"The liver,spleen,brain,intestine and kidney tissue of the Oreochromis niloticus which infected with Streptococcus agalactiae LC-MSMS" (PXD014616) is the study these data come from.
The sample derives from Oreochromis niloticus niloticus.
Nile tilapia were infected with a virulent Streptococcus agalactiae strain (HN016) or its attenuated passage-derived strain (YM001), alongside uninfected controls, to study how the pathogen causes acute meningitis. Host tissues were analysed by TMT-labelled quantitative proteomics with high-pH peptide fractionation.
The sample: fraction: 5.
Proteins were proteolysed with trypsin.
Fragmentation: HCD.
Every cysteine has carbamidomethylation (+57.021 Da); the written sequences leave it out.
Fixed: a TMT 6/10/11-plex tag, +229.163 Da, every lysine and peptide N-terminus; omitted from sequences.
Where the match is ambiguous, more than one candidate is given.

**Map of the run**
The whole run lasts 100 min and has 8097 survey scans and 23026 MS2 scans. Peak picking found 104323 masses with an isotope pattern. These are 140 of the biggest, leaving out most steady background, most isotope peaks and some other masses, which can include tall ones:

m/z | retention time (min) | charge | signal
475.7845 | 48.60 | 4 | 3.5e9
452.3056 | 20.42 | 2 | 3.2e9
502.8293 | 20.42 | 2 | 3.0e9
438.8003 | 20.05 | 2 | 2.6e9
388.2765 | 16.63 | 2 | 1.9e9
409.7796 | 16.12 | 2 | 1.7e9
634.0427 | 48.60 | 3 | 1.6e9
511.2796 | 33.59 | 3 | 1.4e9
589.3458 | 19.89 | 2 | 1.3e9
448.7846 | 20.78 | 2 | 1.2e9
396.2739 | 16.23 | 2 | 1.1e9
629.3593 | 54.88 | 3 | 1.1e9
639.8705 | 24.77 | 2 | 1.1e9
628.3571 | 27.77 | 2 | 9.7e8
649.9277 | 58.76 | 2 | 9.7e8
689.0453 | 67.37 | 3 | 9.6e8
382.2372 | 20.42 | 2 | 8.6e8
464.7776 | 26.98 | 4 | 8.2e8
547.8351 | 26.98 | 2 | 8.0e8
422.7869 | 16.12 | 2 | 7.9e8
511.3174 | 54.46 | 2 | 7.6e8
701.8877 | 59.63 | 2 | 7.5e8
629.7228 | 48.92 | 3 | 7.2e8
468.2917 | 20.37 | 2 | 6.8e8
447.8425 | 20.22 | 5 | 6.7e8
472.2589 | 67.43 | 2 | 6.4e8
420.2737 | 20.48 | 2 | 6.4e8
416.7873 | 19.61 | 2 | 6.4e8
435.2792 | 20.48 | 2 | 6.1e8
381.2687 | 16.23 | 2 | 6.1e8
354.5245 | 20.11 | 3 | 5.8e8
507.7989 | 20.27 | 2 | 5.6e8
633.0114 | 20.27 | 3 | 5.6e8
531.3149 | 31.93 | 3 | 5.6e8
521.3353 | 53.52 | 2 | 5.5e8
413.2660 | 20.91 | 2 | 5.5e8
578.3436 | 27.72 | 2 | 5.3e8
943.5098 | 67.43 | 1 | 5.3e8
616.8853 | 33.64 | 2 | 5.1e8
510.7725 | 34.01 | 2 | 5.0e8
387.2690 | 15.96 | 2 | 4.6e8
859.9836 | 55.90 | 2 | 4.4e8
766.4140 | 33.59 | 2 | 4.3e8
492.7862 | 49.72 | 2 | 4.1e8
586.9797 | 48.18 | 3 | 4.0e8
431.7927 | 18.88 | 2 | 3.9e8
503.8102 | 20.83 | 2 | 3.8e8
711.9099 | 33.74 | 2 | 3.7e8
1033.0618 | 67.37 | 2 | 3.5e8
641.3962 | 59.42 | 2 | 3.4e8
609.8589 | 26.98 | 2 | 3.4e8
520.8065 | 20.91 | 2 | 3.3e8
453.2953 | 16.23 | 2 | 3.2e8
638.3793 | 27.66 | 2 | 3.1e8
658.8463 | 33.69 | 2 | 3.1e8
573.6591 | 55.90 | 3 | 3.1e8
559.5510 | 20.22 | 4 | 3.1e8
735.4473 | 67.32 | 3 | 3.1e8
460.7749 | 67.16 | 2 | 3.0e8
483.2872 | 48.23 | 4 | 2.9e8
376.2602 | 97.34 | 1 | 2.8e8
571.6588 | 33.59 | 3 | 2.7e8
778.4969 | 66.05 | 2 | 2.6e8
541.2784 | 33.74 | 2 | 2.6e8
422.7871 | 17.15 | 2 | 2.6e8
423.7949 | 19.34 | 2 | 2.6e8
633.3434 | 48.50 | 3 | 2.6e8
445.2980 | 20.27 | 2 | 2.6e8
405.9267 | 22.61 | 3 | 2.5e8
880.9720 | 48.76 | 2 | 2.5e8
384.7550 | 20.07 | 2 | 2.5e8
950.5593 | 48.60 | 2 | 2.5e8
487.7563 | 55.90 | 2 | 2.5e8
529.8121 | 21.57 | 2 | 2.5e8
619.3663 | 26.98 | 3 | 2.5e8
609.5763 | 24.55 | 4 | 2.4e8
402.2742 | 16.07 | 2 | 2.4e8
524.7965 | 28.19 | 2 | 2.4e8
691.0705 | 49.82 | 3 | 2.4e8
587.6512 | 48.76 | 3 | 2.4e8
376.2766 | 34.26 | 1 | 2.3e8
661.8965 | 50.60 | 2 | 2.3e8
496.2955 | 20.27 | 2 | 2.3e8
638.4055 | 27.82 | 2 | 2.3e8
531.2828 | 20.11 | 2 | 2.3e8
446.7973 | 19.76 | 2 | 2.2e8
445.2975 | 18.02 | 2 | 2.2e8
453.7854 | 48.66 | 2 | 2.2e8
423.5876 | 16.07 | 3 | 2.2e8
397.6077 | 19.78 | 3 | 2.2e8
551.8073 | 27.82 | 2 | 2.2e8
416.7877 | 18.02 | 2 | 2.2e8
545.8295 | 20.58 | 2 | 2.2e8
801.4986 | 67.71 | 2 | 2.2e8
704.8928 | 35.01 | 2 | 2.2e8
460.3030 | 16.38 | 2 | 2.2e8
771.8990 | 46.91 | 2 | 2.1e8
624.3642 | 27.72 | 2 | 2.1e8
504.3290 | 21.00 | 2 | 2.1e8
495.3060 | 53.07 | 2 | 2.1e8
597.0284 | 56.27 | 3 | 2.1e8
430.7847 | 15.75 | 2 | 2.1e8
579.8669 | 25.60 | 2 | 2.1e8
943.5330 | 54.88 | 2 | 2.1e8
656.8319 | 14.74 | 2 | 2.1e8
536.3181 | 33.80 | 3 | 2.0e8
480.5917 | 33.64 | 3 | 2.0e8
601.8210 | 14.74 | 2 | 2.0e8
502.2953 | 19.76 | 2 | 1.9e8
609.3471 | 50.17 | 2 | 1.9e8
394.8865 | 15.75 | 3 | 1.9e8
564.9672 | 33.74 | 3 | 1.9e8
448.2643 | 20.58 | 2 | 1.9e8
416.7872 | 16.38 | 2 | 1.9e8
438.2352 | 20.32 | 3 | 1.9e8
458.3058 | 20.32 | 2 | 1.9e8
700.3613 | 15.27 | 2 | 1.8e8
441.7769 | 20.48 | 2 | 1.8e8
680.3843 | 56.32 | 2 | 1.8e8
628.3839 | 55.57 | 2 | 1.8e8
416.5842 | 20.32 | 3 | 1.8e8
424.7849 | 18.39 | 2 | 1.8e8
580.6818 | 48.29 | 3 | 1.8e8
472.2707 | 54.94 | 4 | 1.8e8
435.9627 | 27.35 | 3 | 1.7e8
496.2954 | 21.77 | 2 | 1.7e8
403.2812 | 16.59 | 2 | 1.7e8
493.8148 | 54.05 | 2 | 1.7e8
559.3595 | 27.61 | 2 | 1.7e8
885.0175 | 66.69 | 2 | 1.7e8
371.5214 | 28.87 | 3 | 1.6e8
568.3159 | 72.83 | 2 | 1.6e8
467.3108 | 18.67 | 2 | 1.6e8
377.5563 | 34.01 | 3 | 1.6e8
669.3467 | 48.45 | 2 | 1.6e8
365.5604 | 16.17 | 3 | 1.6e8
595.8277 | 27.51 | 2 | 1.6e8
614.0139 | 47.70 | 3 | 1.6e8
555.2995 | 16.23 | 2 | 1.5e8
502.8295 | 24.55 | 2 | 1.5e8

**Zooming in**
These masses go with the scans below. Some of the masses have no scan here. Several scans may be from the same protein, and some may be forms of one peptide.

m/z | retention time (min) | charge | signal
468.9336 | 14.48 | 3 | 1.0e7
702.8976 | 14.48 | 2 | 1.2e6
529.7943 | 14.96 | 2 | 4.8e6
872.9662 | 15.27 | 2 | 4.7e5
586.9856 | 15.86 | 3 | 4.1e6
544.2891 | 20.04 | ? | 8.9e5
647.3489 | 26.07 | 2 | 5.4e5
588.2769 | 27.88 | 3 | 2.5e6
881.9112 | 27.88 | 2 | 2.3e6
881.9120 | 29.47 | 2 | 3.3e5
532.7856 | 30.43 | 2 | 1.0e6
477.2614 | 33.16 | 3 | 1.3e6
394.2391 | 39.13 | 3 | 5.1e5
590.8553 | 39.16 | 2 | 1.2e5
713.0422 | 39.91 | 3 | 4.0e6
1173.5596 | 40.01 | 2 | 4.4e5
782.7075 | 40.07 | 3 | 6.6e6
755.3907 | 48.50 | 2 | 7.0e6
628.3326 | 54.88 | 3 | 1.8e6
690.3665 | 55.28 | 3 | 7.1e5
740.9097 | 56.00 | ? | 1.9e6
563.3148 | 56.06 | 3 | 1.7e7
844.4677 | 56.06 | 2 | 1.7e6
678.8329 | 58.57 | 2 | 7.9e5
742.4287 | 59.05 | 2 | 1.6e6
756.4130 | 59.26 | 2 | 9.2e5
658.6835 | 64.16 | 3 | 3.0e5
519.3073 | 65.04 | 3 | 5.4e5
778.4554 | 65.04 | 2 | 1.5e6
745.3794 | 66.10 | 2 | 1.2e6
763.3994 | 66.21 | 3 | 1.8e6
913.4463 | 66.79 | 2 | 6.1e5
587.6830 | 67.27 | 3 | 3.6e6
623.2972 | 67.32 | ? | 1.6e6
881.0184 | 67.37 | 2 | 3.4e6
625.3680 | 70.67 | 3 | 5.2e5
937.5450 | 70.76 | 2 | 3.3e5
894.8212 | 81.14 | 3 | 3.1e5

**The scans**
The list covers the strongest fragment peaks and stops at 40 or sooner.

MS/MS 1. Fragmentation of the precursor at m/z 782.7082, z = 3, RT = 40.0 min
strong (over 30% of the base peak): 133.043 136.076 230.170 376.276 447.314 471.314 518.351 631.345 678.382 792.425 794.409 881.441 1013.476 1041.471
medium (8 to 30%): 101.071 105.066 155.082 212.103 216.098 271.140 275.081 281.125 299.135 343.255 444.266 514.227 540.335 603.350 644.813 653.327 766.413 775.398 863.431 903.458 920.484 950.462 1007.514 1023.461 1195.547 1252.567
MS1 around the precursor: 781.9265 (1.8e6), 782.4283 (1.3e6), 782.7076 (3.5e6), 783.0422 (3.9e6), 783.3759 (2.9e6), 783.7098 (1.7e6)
Peak annotations: 376.276 y1 +K, 447.314 y2 +A, 518.351 y3 +A, 678.382 y4 +C, 792.425 y5 +N, 920.484 y6 +Q, 1007.514 y7 +S, 653.327 y11^2, 343.255 b1 +L, 471.314 b2 +Q, 631.345 b3 +C, 794.409 b4 +Y, 881.441 b5 +S, 1041.471 b6 +C, 1195.547 b8 +PG, 1252.567 b9 +G, 775.398 y5-NH3, 903.458 y6-NH3, 644.813 y11-NH3^2, 863.431 b5-H2O, 1023.461 b6-H2O, 603.350 a3, 766.413 a4, 1013.476 a6, 155.082 int(PG), 212.103 int(PGG), 216.098 int(SQ), 275.081 int(NC), 299.135 int(PGGS), 514.227 int(PGGSSQ), 101.071 immonium Q, 133.043 immonium C(cam), 136.076 immonium Y, 230.170 tag ion
Proposed peptide: LQCYSCPGGSSQNCAAK (0.99)
Protein: CD59 glycoprotein (LOC100703096, A0A669DI02)

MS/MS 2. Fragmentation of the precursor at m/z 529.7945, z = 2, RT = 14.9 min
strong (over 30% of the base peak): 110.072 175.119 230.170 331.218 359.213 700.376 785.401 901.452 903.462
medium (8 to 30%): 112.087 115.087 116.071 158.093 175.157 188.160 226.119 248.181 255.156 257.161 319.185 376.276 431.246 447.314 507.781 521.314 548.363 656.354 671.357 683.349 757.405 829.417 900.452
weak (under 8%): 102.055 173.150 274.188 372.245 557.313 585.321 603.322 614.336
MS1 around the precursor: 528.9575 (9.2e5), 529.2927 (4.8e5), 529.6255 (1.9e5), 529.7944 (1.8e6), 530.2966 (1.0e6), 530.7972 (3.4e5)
Peak annotations: 175.119 y1 +R, 274.188 y2 +V, 603.322 y6, 700.376 y7 +P, 359.213 b1 +E, 557.313 b3 +PT, 614.336 b4 +G, 671.357 b5 +G, 785.401 b6 +N, 158.093 y1-NH3, 257.161 y2-NH3, 683.349 y7-NH3, 331.218 a1, 757.405 a6, 102.055 immonium E, 112.087 immonium R-NH3, 230.170 tag ion
Proposed peptide: EPTGGNVR (0.99)
Protein: Si:dkey-26c10.5 (si:dkey-26c10.5, A0A669DBY6)

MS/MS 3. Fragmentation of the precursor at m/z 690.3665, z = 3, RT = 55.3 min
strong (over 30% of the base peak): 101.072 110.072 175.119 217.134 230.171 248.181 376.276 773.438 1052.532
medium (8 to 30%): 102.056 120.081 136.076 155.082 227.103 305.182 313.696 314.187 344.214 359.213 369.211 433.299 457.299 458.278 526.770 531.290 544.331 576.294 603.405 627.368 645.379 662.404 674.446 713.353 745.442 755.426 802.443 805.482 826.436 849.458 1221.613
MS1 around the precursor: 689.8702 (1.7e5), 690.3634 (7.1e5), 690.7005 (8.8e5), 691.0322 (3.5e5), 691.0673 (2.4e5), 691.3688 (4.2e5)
Peak annotations: 175.119 y1 +R, 576.294 y5, 713.353 y6 +H, 826.436 y7 +L, 1052.532 y9 +PE, 526.770 y9^2, 344.214 b1 +N, 457.299 b2 +I, 544.331 b3 +S, 645.379 b4 +T, 773.438 b5 +Q, 627.368 b4-H2O, 755.426 b5-H2O, 745.442 a5, 227.103 int(PE), 101.072 immonium Q, 102.056 immonium E, 110.072 immonium H, 120.081 immonium F, 230.171 tag ion
Proposed peptide: NISTQPFPELHCGALR (0.99)
Protein: 26S proteasome non-ATPase regulatory subunit 5 (PSMD5, I3JKH9)

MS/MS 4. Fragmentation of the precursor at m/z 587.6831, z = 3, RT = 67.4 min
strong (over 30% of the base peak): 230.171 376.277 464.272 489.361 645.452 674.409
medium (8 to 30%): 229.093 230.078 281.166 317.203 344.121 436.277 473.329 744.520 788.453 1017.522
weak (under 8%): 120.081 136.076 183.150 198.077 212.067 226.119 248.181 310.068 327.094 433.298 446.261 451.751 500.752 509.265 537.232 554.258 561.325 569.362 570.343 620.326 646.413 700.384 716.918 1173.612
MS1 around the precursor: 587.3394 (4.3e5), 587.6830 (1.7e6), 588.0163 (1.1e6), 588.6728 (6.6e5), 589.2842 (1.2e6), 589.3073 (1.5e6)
Peak annotations: 376.277 y1 +K, 489.361 y2 +L, 645.452 y4 +GV, 744.520 y5 +V, 317.203 b1 +S, 464.272 b2 +F, 561.325 b3 +P, 674.409 b4 +L, 788.453 b5 +N, 1017.522 b7 +ND, 1173.612 b9 +VG, 446.261 b2-H2O, 436.277 a2, 646.413 a4, 229.093 int(NN), 230.078 int(ND), 344.121 int(NND), 554.258 int(PLNND), 120.081 immonium F, 230.171 tag ion
Proposed peptide: SFPLNNDVGVLK (0.99)
Protein: Coatomer subunit delta (ARCN1, A0A669B6P8)

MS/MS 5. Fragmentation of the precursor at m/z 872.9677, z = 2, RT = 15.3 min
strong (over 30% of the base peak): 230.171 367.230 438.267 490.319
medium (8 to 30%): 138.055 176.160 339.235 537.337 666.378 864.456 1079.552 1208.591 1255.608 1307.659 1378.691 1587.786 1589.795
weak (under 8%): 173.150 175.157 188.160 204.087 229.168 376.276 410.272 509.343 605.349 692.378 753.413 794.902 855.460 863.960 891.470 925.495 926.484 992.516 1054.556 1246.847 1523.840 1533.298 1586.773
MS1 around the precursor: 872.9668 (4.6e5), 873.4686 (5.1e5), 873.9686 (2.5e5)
Peak annotations: 376.276 y1 +K, 490.319 y2 +N, 605.349 y3 +D, 692.378 y4 +S, 891.470 y6 +AQ, 992.516 y7 +T, 1079.552 y8 +S, 1208.591 y9 +E, 1307.659 y10 +V, 1378.691 y11 +A, 367.230 b1 +H, 438.267 b2 +A, 537.337 b3 +V, 666.378 b4 +E, 753.413 b5 +S, 925.495 b7 +TA, 1255.608 b10 +QSD, 339.235 a1, 410.272 a2, 509.343 a3, 863.960 precursor-H2O^2, 864.456 precursor-NH3^2, 230.171 tag ion
Proposed peptide: HAVESTAQSDNK (0.99)
Protein: H(+)-transporting two-sector ATPase (ATP6V1A, I3JC86)

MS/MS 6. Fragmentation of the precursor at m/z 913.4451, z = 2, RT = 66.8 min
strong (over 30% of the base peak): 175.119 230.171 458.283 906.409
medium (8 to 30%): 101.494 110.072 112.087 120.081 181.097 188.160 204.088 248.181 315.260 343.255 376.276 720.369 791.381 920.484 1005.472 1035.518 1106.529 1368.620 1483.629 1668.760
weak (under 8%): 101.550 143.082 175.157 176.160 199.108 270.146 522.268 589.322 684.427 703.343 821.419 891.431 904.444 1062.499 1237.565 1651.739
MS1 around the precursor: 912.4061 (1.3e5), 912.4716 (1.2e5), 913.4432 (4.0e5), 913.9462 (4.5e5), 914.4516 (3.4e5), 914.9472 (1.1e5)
Peak annotations: 175.119 y1 +R, 522.268 y4 +AFE, 720.369 y6 +PT, 821.419 y7 +T, 920.484 y8 +V, 1035.518 y9 +D, 1237.565 y11 +SD, 1368.620 y12 +M, 1483.629 y13 +D, 343.255 b1 +L, 458.283 b2 +D, 589.322 b3 +M, 791.381 b5 +SD, 906.409 b6 +D, 1005.472 b7 +V, 1106.529 b8 +T, 703.343 y6-NH3, 315.260 a1, 904.444 precursor-H2O^2, 181.097 int(TP-H2O), 199.108 int(TP), 270.146 int(PTA), 112.087 immonium R-NH3, 120.081 immonium F, 230.171 tag ion
Proposed peptide: LDMSDDVTPTAFER (0.99)
Protein: Collagen type VI alpha 6 chain (COL6A6, I3JDE9)

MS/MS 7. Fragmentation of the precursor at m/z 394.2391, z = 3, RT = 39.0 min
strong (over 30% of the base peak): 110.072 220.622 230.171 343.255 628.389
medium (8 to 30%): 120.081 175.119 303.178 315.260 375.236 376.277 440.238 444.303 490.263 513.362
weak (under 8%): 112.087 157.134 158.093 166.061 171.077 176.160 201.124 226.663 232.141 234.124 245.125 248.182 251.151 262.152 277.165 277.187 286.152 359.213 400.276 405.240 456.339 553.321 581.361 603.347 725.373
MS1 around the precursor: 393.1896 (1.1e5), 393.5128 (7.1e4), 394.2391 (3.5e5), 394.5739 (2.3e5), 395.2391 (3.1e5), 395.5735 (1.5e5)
Peak annotations: 175.119 y1 +R, 303.178 y2 +Q, 440.238 y3 +H, 220.622 y3^2, 553.321 y4 +L, 277.165 y4^2, 725.373 y6 +GD, 343.255 b1 +L, 456.339 b2 +L, 513.362 b3 +G, 628.389 b4 +D, 158.093 y1-NH3, 286.152 y2-NH3, 315.260 a1, 251.151 int(LH), 110.072 immonium H, 112.087 immonium R-NH3, 230.171 tag ion
Proposed peptide: LLGDLHQR (0.99)
Protein: Myelin associated glycoprotein (MAG, A0A669EV77)

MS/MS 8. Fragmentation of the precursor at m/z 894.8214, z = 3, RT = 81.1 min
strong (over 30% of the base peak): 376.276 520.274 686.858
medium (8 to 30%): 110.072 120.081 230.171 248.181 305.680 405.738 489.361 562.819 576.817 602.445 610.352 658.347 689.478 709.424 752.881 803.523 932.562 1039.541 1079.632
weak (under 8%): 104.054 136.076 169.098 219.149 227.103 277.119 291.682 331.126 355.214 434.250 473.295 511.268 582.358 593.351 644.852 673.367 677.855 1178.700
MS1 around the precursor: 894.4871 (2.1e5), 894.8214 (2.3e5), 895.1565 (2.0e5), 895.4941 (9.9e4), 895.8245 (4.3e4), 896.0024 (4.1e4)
Peak annotations: 376.276 y1 +K, 489.361 y2 +I, 602.445 y3 +L, 689.478 y4 +S, 803.523 y5 +N, 932.562 y6 +E, 1079.632 y7 +F, 1178.700 y8 +V, 473.295 b3 +VGS, 610.352 b4 +H, 305.680 b4^2, 709.424 b5 +V, 355.214 b5^2, 405.738 b6^2 +T, 434.250 b7^2 +G, 1039.541 b9 +GD, 520.274 b9^2, 576.817 b10^2 +I, 658.347 b11^2 +Y, 686.858 b12^2 +G, 511.268 b9-H2O^2, 677.855 b12-H2O^2, 582.358 a4, 277.119 int(FE), 331.126 int(ENS), 104.054 immonium M, 110.072 immonium H, 120.081 immonium F, 136.076 immonium Y, 230.171 tag ion
Proposed peptide: VGSHVTGGDIYGMVFENSLIK with an M+1 precursor (0.99)
Protein: H(+)-transporting two-sector ATPase (ATP6V1A, I3JC86)

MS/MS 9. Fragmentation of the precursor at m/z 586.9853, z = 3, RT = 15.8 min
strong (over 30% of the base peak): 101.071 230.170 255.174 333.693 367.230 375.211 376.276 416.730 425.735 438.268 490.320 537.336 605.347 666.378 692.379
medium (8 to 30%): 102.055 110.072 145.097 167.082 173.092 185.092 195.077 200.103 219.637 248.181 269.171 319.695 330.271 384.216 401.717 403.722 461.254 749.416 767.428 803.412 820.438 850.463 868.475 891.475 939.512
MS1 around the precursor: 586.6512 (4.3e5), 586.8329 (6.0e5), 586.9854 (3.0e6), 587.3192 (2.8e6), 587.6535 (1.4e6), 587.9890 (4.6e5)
Peak annotations: 376.276 y1 +K, 490.320 y2 +N, 605.347 y3 +D, 692.379 y4 +S, 820.438 y5 +Q, 891.475 y6 +A, 367.230 b1 +H, 438.268 b2 +A, 219.637 b2^2, 537.336 b3 +V, 269.171 b3^2, 666.378 b4 +E, 333.693 b4^2, 767.428 b5 +T, 384.216 b5^2, 868.475 b6 +T, 939.512 b7 +A, 803.412 y5-NH3, 401.717 y5-H2O^2, 749.416 b5-H2O, 375.211 b5-H2O^2, 850.463 b6-H2O, 425.735 b6-H2O^2, 461.254 b7-H2O^2, 145.097 int(TA-CO), 173.092 int(TA), 200.103 int(AQ), 101.071 immonium Q, 102.055 immonium E, 110.072 immonium H, 230.170 tag ion
Proposed peptide: HAVETTAQSDNK (0.99)
Protein: a variant or close relative of H(+)-transporting two-sector ATPase (ATP6V1A, I3JC86)

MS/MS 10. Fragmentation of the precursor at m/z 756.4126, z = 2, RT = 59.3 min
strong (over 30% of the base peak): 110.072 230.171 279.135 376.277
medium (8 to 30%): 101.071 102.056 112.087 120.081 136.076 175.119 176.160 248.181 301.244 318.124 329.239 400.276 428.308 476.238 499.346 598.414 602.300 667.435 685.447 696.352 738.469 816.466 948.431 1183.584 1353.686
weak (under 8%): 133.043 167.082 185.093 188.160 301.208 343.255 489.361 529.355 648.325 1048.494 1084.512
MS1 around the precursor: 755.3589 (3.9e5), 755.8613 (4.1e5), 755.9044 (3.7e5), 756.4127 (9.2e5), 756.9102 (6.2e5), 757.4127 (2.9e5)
Peak annotations: 175.119 y1 +R, 696.352 y5, 1084.512 y9, 1183.584 y10 +V, 329.239 b1 +V, 428.308 b2 +V, 529.355 b3 +T, 816.466 b6 +ATD, 318.124 y2-NH3, 301.244 a1, 112.087 immonium R-NH3, 120.081 immonium F, 133.043 immonium C(cam), 230.171 tag ion
Proposed peptide: VVTATDTFLCR (0.99)
Protein: Amine oxidase (si:ch211-127i16.2, A0A669BH10)

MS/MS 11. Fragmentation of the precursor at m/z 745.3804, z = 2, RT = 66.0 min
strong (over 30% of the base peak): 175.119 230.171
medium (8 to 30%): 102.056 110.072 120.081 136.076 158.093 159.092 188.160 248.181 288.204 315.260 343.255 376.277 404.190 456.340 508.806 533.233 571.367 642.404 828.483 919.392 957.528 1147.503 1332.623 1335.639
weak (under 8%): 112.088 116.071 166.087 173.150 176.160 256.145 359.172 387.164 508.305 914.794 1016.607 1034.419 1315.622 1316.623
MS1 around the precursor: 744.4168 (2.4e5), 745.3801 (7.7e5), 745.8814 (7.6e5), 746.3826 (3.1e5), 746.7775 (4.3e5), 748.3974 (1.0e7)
Peak annotations: 175.119 y1 +R, 404.190 y3 +ND, 533.233 y4 +E, 919.392 y7 +AWE, 1034.419 y8 +D, 1147.503 y9 +L, 343.255 b1 +I, 456.340 b2 +L, 571.367 b3 +D, 642.404 b4 +A, 828.483 b5 +W, 957.528 b6 +E, 158.093 y1-NH3, 387.164 y3-NH3, 315.260 a1, 102.056 immonium E, 112.088 immonium R-NH3, 159.092 immonium W, 230.171 tag ion
Proposed peptide: ILDAWEENDR (0.99)
Protein: Protein phosphatase 6, regulatory subunit 2a (PPP6R2, I3K1M0)

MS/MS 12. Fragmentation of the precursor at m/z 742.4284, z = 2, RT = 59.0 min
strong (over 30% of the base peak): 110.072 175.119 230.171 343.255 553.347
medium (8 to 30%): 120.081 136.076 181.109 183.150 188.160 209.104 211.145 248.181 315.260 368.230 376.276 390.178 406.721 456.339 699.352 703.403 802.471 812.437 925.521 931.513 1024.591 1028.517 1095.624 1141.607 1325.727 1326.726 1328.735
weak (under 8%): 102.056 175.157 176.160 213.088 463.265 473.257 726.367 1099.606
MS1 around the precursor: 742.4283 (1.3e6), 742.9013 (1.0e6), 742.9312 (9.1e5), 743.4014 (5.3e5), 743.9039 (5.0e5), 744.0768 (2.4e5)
Peak annotations: 175.119 y1 +R, 553.347 y5, 1028.517 y9, 1141.607 y10 +I, 343.255 b1 +L, 456.339 b2 +I, 703.403 b4 +SC, 802.471 b5 +V, 931.513 b6 +E, 1099.606 b8 +PA, 368.230 y3-NH3, 315.260 a1, 102.056 immonium E, 230.171 tag ion
Proposed peptide: LISCVEPAPLR (0.99)
Protein: Protein phosphatase 6, regulatory subunit 2a (PPP6R2, I3K1M0)

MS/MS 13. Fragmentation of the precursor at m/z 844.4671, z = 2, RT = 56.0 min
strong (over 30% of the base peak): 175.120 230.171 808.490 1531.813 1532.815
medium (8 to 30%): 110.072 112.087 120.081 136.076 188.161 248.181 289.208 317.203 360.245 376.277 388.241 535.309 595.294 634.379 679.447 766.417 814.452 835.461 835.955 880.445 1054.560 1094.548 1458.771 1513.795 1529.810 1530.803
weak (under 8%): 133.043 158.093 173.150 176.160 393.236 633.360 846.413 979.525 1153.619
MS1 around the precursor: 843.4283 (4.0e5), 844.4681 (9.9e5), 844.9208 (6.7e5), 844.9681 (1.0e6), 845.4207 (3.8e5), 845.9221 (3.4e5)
Peak annotations: 175.120 y1 +R, 679.447 y3 +FK, 808.490 y4 +E, 1054.560 y6 +MD, 1153.619 y7 +V, 317.203 b1 +S, 388.241 b2 +A, 535.309 b3 +F, 634.379 b4 +V, 880.445 b6 +MD, 158.093 y1-NH3, 289.208 a1, 360.245 a2, 835.461 precursor-H2O^2, 835.955 precursor-NH3^2, 112.087 immonium R-NH3, 120.081 immonium F, 230.171 tag ion
Proposed peptide: SAFVMDEFKR (0.99)
Protein: Eukaryotic translation elongation factor 1 gamma (EEF1G, A0A669B9X7)

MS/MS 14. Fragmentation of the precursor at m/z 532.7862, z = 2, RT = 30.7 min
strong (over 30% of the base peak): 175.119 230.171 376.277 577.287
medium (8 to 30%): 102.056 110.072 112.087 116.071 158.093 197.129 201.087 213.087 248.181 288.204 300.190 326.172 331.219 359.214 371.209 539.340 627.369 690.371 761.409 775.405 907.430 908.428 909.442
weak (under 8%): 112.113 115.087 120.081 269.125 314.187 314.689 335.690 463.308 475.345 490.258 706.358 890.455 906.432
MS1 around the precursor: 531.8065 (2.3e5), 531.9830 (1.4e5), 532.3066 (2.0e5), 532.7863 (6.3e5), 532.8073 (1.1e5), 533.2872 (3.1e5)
Peak annotations: 175.119 y1 +R, 706.358 y6, 359.214 b1 +E, 490.258 b2 +M, 577.287 b3 +S, 690.371 b4 +I, 761.409 b5 +A, 890.455 b6 +E, 158.093 y1-NH3, 331.219 a1, 102.056 immonium E, 112.087 immonium R-NH3, 230.171 tag ion
Proposed peptide: EMSIAER (0.99)
Protein: WD repeat domain 43 (WDR43, A0A669EVI1)

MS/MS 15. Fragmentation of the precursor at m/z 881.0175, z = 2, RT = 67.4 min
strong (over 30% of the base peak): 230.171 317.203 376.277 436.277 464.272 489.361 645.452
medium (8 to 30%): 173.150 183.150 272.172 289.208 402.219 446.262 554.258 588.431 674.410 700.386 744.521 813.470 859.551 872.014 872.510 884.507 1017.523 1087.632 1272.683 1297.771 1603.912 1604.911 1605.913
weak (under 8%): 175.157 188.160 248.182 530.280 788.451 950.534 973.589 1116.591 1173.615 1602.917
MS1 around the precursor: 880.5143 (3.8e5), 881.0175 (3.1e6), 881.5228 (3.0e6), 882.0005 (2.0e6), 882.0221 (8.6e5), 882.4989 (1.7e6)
The same neutral mass as scan 4, at another charge and at about the same time. The peaks in common include scan 4's b4, b5, b7, b9, y1, y2, y4 and y5.
Peak annotations: 376.277 y1 +K, 489.361 y2 +L, 588.431 y3 +V, 645.452 y4 +G, 744.521 y5 +V, 859.551 y6 +D, 973.589 y7 +N, 1087.632 y8 +N, 1297.771 y10 +PL, 317.203 b1 +S, 464.272 b2 +F, 674.410 b4 +PL, 788.451 b5 +N, 1017.523 b7 +ND, 1116.591 b8 +V, 1173.615 b9 +G, 1272.683 b10 +V, 446.262 b2-H2O, 289.208 a1, 436.277 a2, 872.014 precursor-H2O^2, 872.510 precursor-NH3^2, 554.258 int(PLNND), 230.171 tag ion
Proposed peptide: SFPLNNDVGVLK (0.99)
Protein: Coatomer subunit delta (ARCN1, A0A669B6P8)
Likely co-fragmented peptide: GDQIGIAPQMFK, 2+, precursor 882.00. Ions: 402.219 b2, 530.280 b3, 700.386 b5, 813.470 b6, 884.507 b7, 950.534 y6

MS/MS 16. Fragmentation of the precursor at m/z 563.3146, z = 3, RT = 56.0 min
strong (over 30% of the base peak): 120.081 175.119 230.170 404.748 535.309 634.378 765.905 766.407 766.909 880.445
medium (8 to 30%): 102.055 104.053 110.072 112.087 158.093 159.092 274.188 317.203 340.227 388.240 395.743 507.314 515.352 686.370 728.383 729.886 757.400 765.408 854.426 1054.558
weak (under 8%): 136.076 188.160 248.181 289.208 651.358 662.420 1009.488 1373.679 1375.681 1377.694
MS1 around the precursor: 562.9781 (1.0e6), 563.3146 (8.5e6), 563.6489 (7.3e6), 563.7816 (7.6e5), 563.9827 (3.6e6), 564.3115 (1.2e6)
The same neutral mass as scan 13, at another charge and at about the same time. The peaks in common include scan 13's b1, b2, b3, b4, b6, y1 and y6.
Peak annotations: 175.119 y1 +R, 340.227 y3^2 +FK, 404.748 y4^2 +E, 1054.558 y6 +MD, 686.370 y9^2 +AFV, 317.203 b1 +S, 388.240 b2 +A, 535.309 b3 +F, 634.378 b4 +V, 880.445 b6 +MD, 1009.488 b7 +E, 158.093 y1-NH3, 515.352 y2-NH3, 662.420 y3-NH3, 395.743 y4-H2O^2, 289.208 a1, 507.314 a3, 102.055 immonium E, 104.053 immonium M, 112.087 immonium R-NH3, 120.081 immonium F, 230.170 tag ion
Proposed peptide: SAFVMDEFKR (0.99)
Protein: Eukaryotic translation elongation factor 1 gamma (EEF1G, A0A669B9X7)

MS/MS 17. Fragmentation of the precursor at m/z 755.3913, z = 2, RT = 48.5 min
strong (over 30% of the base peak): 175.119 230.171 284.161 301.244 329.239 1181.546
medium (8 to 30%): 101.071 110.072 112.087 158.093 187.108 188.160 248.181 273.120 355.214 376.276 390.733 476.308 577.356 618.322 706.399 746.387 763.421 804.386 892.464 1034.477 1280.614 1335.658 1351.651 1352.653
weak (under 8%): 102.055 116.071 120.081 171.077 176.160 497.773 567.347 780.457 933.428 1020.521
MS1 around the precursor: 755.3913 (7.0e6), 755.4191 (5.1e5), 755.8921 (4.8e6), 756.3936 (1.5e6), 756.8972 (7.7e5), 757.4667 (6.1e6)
Peak annotations: 175.119 y1 +R, 618.322 y5, 804.386 y7 +GE, 933.428 y8 +E, 1034.477 y9 +T, 1181.546 y10 +F, 329.239 b1 +V, 476.308 b2 +F, 577.356 b3 +T, 706.399 b4 +E, 763.421 b5 +G, 892.464 b6 +E, 1020.521 b7 +Q, 1335.658 b10 +SLD, 158.093 y1-NH3, 273.120 y2-NH3, 301.244 a1, 746.387 precursor-H2O^2, 101.071 immonium Q, 102.055 immonium E, 112.087 immonium R-NH3, 120.081 immonium F, 230.171 tag ion
Proposed peptide: VFTEGEQSLDR (0.99)
Protein: Neural cell adhesion molecule 1a (NCAM1, I3JST8)

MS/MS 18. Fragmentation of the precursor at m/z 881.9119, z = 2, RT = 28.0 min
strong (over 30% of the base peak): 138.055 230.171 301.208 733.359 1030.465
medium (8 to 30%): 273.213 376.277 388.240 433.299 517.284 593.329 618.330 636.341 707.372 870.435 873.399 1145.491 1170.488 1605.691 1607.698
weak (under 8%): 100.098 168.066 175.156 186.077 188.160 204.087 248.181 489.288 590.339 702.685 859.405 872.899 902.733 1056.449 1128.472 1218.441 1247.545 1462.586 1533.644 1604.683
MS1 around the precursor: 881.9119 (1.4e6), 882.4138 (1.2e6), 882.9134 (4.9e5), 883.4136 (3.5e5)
Peak annotations: 376.277 y1 +K, 433.299 y2 +G, 593.329 y3 +C, 707.372 y4 +N, 870.435 y5 +Y, 1030.465 y6 +C, 1145.491 y7 +N[Deamidated], 301.208 b1 +A, 388.240 b2 +S, 517.284 b3 +E, 618.330 b4 +T, 733.359 b5 +N[Deamidated], 1056.449 b7 +CY, 1170.488 b8 +N, 1128.472 y7-NH3, 273.213 a1, 489.288 a3, 590.339 a4, 872.899 precursor-H2O^2, 873.399 precursor-NH3^2, 230.171 tag ion
Proposed peptide: ASETN[Deamidated]CYNCGK (0.99)
Protein: CCHC-type zinc finger, nucleic acid binding protein a (cnbpa, A0A669B157)

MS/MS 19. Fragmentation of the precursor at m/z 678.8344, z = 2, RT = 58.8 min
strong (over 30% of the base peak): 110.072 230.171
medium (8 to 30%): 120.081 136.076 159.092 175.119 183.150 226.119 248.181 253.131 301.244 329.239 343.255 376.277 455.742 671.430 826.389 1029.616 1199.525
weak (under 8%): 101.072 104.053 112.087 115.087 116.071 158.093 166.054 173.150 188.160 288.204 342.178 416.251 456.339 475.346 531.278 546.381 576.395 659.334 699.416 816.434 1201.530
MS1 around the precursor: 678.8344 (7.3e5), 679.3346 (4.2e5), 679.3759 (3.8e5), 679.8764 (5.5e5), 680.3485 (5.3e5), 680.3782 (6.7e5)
Peak annotations: 175.119 y1 +R, 826.389 y7, 416.251 b1 +W, 531.278 b2 +D, 659.334 b3 +Q, 158.093 y1-NH3, 101.072 immonium Q, 104.053 immonium M, 112.087 immonium R-NH3, 120.081 immonium F, 159.092 immonium W, 230.171 tag ion
Proposed peptide: WDQSTFMGR (0.98)
Protein: Sidoreflexin (SFXN2, A0A669F050)

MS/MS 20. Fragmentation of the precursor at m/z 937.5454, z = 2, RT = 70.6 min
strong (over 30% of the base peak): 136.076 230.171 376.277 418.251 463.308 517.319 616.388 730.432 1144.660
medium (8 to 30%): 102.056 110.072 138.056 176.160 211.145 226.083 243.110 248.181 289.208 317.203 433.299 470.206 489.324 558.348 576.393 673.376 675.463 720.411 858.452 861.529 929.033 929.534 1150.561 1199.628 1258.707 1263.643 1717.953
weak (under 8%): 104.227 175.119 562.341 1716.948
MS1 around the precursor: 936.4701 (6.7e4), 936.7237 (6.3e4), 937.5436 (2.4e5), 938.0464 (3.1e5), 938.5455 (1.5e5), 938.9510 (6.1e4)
Peak annotations: 376.277 y1 +K, 463.308 y2 +S, 576.393 y3 +I, 675.463 y4 +V, 861.529 y6 +GE, 1144.660 y8 +PW, 1258.707 y9 +N, 317.203 b1 +S, 418.251 b2 +T, 517.319 b3 +V, 616.388 b4 +V, 730.432 b5 +N, 1199.628 b9, 720.411 y11-NH3^2, 289.208 a1, 489.324 a3, 929.033 precursor-NH3^2, 470.206 int(PWGE), 102.056 immonium E, 230.171 tag ion, 929.534 precursor-NH3^2 13C
Proposed peptide: STVVNPWGEVISK (0.99)
Protein: omega-amidase (NIT2, I3JK52)

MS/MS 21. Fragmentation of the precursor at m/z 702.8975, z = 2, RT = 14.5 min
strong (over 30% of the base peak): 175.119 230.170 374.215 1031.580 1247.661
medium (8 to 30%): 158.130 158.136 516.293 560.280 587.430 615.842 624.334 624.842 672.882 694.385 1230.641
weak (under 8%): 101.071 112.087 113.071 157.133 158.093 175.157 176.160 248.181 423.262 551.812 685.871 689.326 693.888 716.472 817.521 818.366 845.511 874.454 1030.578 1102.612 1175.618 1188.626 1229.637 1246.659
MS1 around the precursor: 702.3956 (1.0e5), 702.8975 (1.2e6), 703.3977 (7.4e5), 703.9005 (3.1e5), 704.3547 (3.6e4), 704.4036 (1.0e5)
Peak annotations: 175.119 y1 +R, 374.215 y3 +AQ, 560.280 y5 +AD, 689.326 y6 +E, 818.366 y7 +E, 587.430 b1 +K, 716.472 b2 +E, 845.511 b3 +E, 1031.580 b5 +AD, 516.293 b5^2, 1102.612 b6 +A, 551.812 b6^2, 615.842 b7^2 +Q, 158.093 y1-NH3, 817.521 a3, 693.888 precursor-H2O^2, 694.385 precursor-NH3^2, 101.071 immonium Q, 112.087 immonium R-NH3, 230.170 tag ion
Proposed peptide: KEEADAQR (0.99)
Protein: Troponin T3, fast skeletal type (TNNT3, I3JM62)

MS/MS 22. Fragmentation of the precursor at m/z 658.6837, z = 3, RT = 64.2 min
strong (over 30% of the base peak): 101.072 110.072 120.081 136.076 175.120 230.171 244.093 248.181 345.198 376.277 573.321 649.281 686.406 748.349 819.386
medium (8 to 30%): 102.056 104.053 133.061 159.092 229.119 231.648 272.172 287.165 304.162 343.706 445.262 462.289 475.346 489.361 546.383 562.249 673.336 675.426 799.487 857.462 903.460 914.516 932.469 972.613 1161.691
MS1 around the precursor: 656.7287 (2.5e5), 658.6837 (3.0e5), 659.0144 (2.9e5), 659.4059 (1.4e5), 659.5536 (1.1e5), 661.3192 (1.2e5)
Peak annotations: 175.120 y1 +R, 304.162 y2 +E, 562.249 y4 +EE, 649.281 y5 +S, 748.349 y6 +V, 819.386 y7 +A, 932.469 y8 +L, 445.262 b2 +SQ, 573.321 b3 +Q, 686.406 b4 +L, 799.487 b5 +I, 914.516 b6 +D, 101.072 immonium Q, 102.056 immonium E, 230.171 tag ion
Proposed peptide: SQQLIDQLAVSEEER (0.99)
Protein: TBC1 domain family member 23 (TBC1D23, I3JK59)

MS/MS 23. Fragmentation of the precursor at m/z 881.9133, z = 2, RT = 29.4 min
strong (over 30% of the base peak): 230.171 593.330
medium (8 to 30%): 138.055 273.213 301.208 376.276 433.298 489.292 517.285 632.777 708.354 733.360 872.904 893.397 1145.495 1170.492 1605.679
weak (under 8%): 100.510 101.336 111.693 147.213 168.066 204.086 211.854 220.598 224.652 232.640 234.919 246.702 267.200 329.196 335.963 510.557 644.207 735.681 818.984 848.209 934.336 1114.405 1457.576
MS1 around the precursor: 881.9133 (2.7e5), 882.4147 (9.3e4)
The same precursor as scan 18. Recurring here: that scan's b1, b3, b5, b8, y1, y2, y3 and y7.
Peak annotations: 376.276 y1 +K, 433.298 y2 +G, 593.330 y3 +C, 1145.495 y7, 301.208 b1 +A, 517.285 b3 +SE, 733.360 b5 +TN[Deamidated], 893.397 b6 +C, 1170.492 b8 +YN, 273.213 a1, 489.292 a3, 872.904 precursor-H2O^2, 230.171 tag ion
Proposed peptide: ASETN[Deamidated]CYNCGK (0.75) or ASETNCYN[Deamidated]CGK (0.25)
The fragments leave the site open.
Protein: CCHC-type zinc finger, nucleic acid binding protein a (cnbpa, A0A669B157)

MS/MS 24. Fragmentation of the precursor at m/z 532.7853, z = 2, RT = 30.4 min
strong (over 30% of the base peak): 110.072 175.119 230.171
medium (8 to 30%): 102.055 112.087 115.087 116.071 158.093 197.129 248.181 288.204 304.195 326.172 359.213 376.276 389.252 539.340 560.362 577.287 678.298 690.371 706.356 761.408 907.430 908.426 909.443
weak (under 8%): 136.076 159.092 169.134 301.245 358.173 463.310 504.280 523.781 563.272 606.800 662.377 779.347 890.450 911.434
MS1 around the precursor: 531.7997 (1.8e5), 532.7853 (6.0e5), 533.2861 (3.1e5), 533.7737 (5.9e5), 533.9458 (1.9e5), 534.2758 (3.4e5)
The same precursor as scan 14 and at about the same time. The peaks in common include scan 14's b1, b3, b4, b5, b6, y1 and y6.
Peak annotations: 175.119 y1 +R, 706.356 y6, 359.213 b1 +E, 577.287 b3 +MS, 690.371 b4 +I, 761.408 b5 +A, 890.450 b6 +E, 158.093 y1-NH3, 358.173 y3-NH3, 662.377 a4, 523.781 precursor-H2O^2, 102.055 immonium E, 112.087 immonium R-NH3, 230.171 tag ion
Proposed peptide: EMSIAER (0.98)
Protein: WD repeat domain 43 (WDR43, A0A669EVI1)

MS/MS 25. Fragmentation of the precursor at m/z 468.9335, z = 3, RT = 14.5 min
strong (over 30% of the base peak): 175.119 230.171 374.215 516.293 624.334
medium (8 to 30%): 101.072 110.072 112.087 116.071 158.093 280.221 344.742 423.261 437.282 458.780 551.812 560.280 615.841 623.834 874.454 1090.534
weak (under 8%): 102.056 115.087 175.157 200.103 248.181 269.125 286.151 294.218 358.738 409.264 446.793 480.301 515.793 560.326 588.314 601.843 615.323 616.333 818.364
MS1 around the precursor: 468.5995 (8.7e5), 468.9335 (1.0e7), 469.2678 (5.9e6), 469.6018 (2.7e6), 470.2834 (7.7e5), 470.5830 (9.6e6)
The same neutral mass as scan 21, at another charge and at about the same time. Recurring here: that scan's b5^2, b6^2, b7^2, y1, y3, y5 and y7.
Peak annotations: 175.119 y1 +R, 374.215 y3 +AQ, 560.280 y5 +AD, 818.364 y7 +EE, 294.218 b1^2 +K, 358.738 b2^2 +E, 423.261 b3^2 +E, 458.780 b4^2 +A, 516.293 b5^2 +D, 551.812 b6^2 +A, 615.841 b7^2 +Q, 158.093 y1-NH3, 286.151 y2-NH3, 200.103 int(AQ), 101.072 immonium Q, 102.056 immonium E, 112.087 immonium R-NH3, 230.171 tag ion
Proposed peptide: KEEADAQR (0.99)
Protein: Troponin T3, fast skeletal type (TNNT3, I3JM62)

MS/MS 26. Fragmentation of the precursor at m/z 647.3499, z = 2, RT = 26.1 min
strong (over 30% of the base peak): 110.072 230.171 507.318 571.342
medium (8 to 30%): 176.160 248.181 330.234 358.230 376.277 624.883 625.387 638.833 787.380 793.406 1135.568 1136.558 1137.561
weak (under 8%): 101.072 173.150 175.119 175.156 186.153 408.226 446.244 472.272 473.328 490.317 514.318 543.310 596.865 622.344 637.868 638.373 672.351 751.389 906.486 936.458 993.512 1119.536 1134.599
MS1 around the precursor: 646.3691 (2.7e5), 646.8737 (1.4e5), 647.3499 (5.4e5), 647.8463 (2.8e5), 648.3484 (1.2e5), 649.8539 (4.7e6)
Peak annotations: 376.277 y1 +K, 507.318 y2 +M, 622.344 y3 +D, 751.389 y4 +E, 936.458 y6 +NA, 358.230 b1 +Q, 472.272 b2 +N, 543.310 b3 +A, 672.351 b4 +E, 787.380 b5 +D, 330.234 a1, 638.833 precursor-NH3^2, 101.072 immonium Q, 230.171 tag ion
Proposed peptide: QNAEDMK (0.99)
Protein: Collagen type VI alpha 6 chain (COL6A6, I3JDE9)

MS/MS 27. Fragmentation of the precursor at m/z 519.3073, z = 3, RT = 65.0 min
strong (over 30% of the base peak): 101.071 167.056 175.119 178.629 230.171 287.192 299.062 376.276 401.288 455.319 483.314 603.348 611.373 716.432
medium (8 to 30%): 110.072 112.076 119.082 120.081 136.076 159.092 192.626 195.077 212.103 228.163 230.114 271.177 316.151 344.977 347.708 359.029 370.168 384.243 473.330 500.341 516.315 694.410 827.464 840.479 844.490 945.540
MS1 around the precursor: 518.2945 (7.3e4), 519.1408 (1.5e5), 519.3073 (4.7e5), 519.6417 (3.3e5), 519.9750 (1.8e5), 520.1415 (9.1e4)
Peak annotations: 175.119 y1 +R, 401.288 y3 +LI, 516.315 y4 +D, 603.348 y5 +S, 716.432 y6 +I, 844.490 y7 +Q, 945.540 y8 +T, 287.192 b1 +G, 384.243 b2 +P, 483.314 b3 +V, 611.373 b4 +Q, 840.479 b6 +TQ, 271.177 y2-NH3, 827.464 y7-NH3, 694.410 b5-H2O, 455.319 a3, 212.103 int(QT-H2O), 230.114 int(QT), 316.151 int(ISD), 101.071 immonium Q, 230.171 tag ion
Proposed peptide: GPVQTQISDLIR (0.99)
Protein: Protein phosphatase 6, regulatory subunit 2a (PPP6R2, I3K1M0)

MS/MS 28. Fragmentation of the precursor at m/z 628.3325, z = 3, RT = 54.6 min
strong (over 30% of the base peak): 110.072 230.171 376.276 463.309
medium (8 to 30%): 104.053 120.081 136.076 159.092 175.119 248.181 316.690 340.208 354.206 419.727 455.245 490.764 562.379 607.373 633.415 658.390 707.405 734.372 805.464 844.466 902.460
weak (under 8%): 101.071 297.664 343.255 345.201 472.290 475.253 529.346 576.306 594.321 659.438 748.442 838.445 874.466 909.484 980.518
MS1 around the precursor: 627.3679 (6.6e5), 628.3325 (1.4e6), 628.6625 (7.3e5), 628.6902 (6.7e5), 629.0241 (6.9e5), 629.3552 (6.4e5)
Peak annotations: 175.119 y1 +R, 529.346 y4 +LLQ, 658.390 y5 +E, 844.466 y6 +W, 475.253 b2 +NM, 576.306 b3 +T, 734.372 b5 +TG, 902.460 b7 +PA, 874.466 a7, 101.071 immonium Q, 104.053 immonium M, 110.072 immonium H, 159.092 immonium W, 230.171 tag ion
Proposed peptide: NMTTGPAHWELLQR (0.99)
Protein: omega-amidase (NIT2, I3JK52)

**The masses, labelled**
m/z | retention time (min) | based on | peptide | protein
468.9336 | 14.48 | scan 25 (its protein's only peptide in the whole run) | KEEADAQR | TNNT3 (rests on one peptide)
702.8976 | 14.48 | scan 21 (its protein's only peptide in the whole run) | KEEADAQR | TNNT3 (rests on one peptide)
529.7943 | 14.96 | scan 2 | EPTGGNVR | si:dkey-26c10.5
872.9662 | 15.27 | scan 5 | HAVESTAQSDNK | ATP6V1A
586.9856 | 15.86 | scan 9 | HAVETTAQSDNK | a variant or close relative of ATP6V1A
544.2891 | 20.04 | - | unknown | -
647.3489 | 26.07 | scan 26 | QNAEDMK | COL6A6
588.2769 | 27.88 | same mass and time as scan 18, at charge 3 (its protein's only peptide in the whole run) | ASETN[Deamidated]CYNCGK | cnbpa (rests on one peptide)
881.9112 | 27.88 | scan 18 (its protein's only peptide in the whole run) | ASETN[Deamidated]CYNCGK | cnbpa (rests on one peptide)
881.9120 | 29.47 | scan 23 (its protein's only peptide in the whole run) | ASETN[Deamidated]CYNCGK (site uncertain) | cnbpa (rests on one peptide)
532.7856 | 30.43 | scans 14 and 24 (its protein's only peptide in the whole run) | EMSIAER | WDR43 (rests on one peptide)
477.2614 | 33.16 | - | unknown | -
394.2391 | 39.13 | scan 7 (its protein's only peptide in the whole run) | LLGDLHQR | MAG (rests on one peptide)
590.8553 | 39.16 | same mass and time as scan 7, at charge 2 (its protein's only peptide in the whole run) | LLGDLHQR | MAG (rests on one peptide)
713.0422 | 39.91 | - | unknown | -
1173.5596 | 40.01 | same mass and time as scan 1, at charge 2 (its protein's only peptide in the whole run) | LQCYSCPGGSSQNCAAK | CD59 glycoprotein (A0A669DI02) (rests on one peptide)
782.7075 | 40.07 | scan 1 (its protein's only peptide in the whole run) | LQCYSCPGGSSQNCAAK | CD59 glycoprotein (A0A669DI02) (rests on one peptide)
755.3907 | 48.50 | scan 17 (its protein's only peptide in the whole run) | VFTEGEQSLDR | NCAM1 (rests on one peptide)
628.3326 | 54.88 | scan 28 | NMTTGPAHWELLQR | NIT2
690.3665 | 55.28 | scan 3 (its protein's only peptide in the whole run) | NISTQPFPELHCGALR | PSMD5 (rests on one peptide)
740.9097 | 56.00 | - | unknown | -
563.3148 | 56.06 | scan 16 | SAFVMDEFKR | EEF1G
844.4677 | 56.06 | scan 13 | SAFVMDEFKR | EEF1G
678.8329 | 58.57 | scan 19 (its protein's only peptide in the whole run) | WDQSTFMGR | SFXN2 (rests on one peptide)
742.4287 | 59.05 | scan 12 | LISCVEPAPLR | PPP6R2
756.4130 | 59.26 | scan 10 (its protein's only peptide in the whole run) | VVTATDTFLCR | si:ch211-127i16.2 (rests on one peptide)
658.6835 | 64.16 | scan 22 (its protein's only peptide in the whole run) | SQQLIDQLAVSEEER | TBC1D23 (rests on one peptide)
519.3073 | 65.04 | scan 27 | GPVQTQISDLIR | PPP6R2
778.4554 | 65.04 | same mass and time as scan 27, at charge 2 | GPVQTQISDLIR | PPP6R2
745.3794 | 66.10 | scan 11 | ILDAWEENDR | PPP6R2
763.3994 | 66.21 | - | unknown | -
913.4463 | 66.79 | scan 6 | LDMSDDVTPTAFER | COL6A6
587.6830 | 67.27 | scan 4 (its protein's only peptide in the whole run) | SFPLNNDVGVLK | ARCN1 (rests on one peptide)
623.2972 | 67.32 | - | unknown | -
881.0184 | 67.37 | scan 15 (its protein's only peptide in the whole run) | SFPLNNDVGVLK | ARCN1 (rests on one peptide)
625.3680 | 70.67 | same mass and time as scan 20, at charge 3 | STVVNPWGEVISK | NIT2
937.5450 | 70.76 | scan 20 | STVVNPWGEVISK | NIT2
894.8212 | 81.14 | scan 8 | VGSHVTGGDIYGMVFENSLIK with an M+1 precursor | ATP6V1A

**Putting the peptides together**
- Scans 5, 8 and 9: 3 peptides of H(+)-transporting two-sector ATPase (ATP6V1A, I3JC86) or of its close relatives.
- Scans 6 and 26: 2 peptides of Collagen type VI alpha 6 chain (COL6A6, I3JDE9). These scans cover residues 1417-1430 and 1684-1690 of its 1833 residues.
- Scans 11, 12 and 27: 3 peptides of Protein phosphatase 6, regulatory subunit 2a (PPP6R2, I3K1M0). These scans cover residues 169-179, 461-470 and 499-510 of its 887 residues.
- Scans 20 and 28: 2 peptides of omega-amidase (NIT2, I3JK52). These scans cover residues 187-200 and 229-241 of its 285 residues.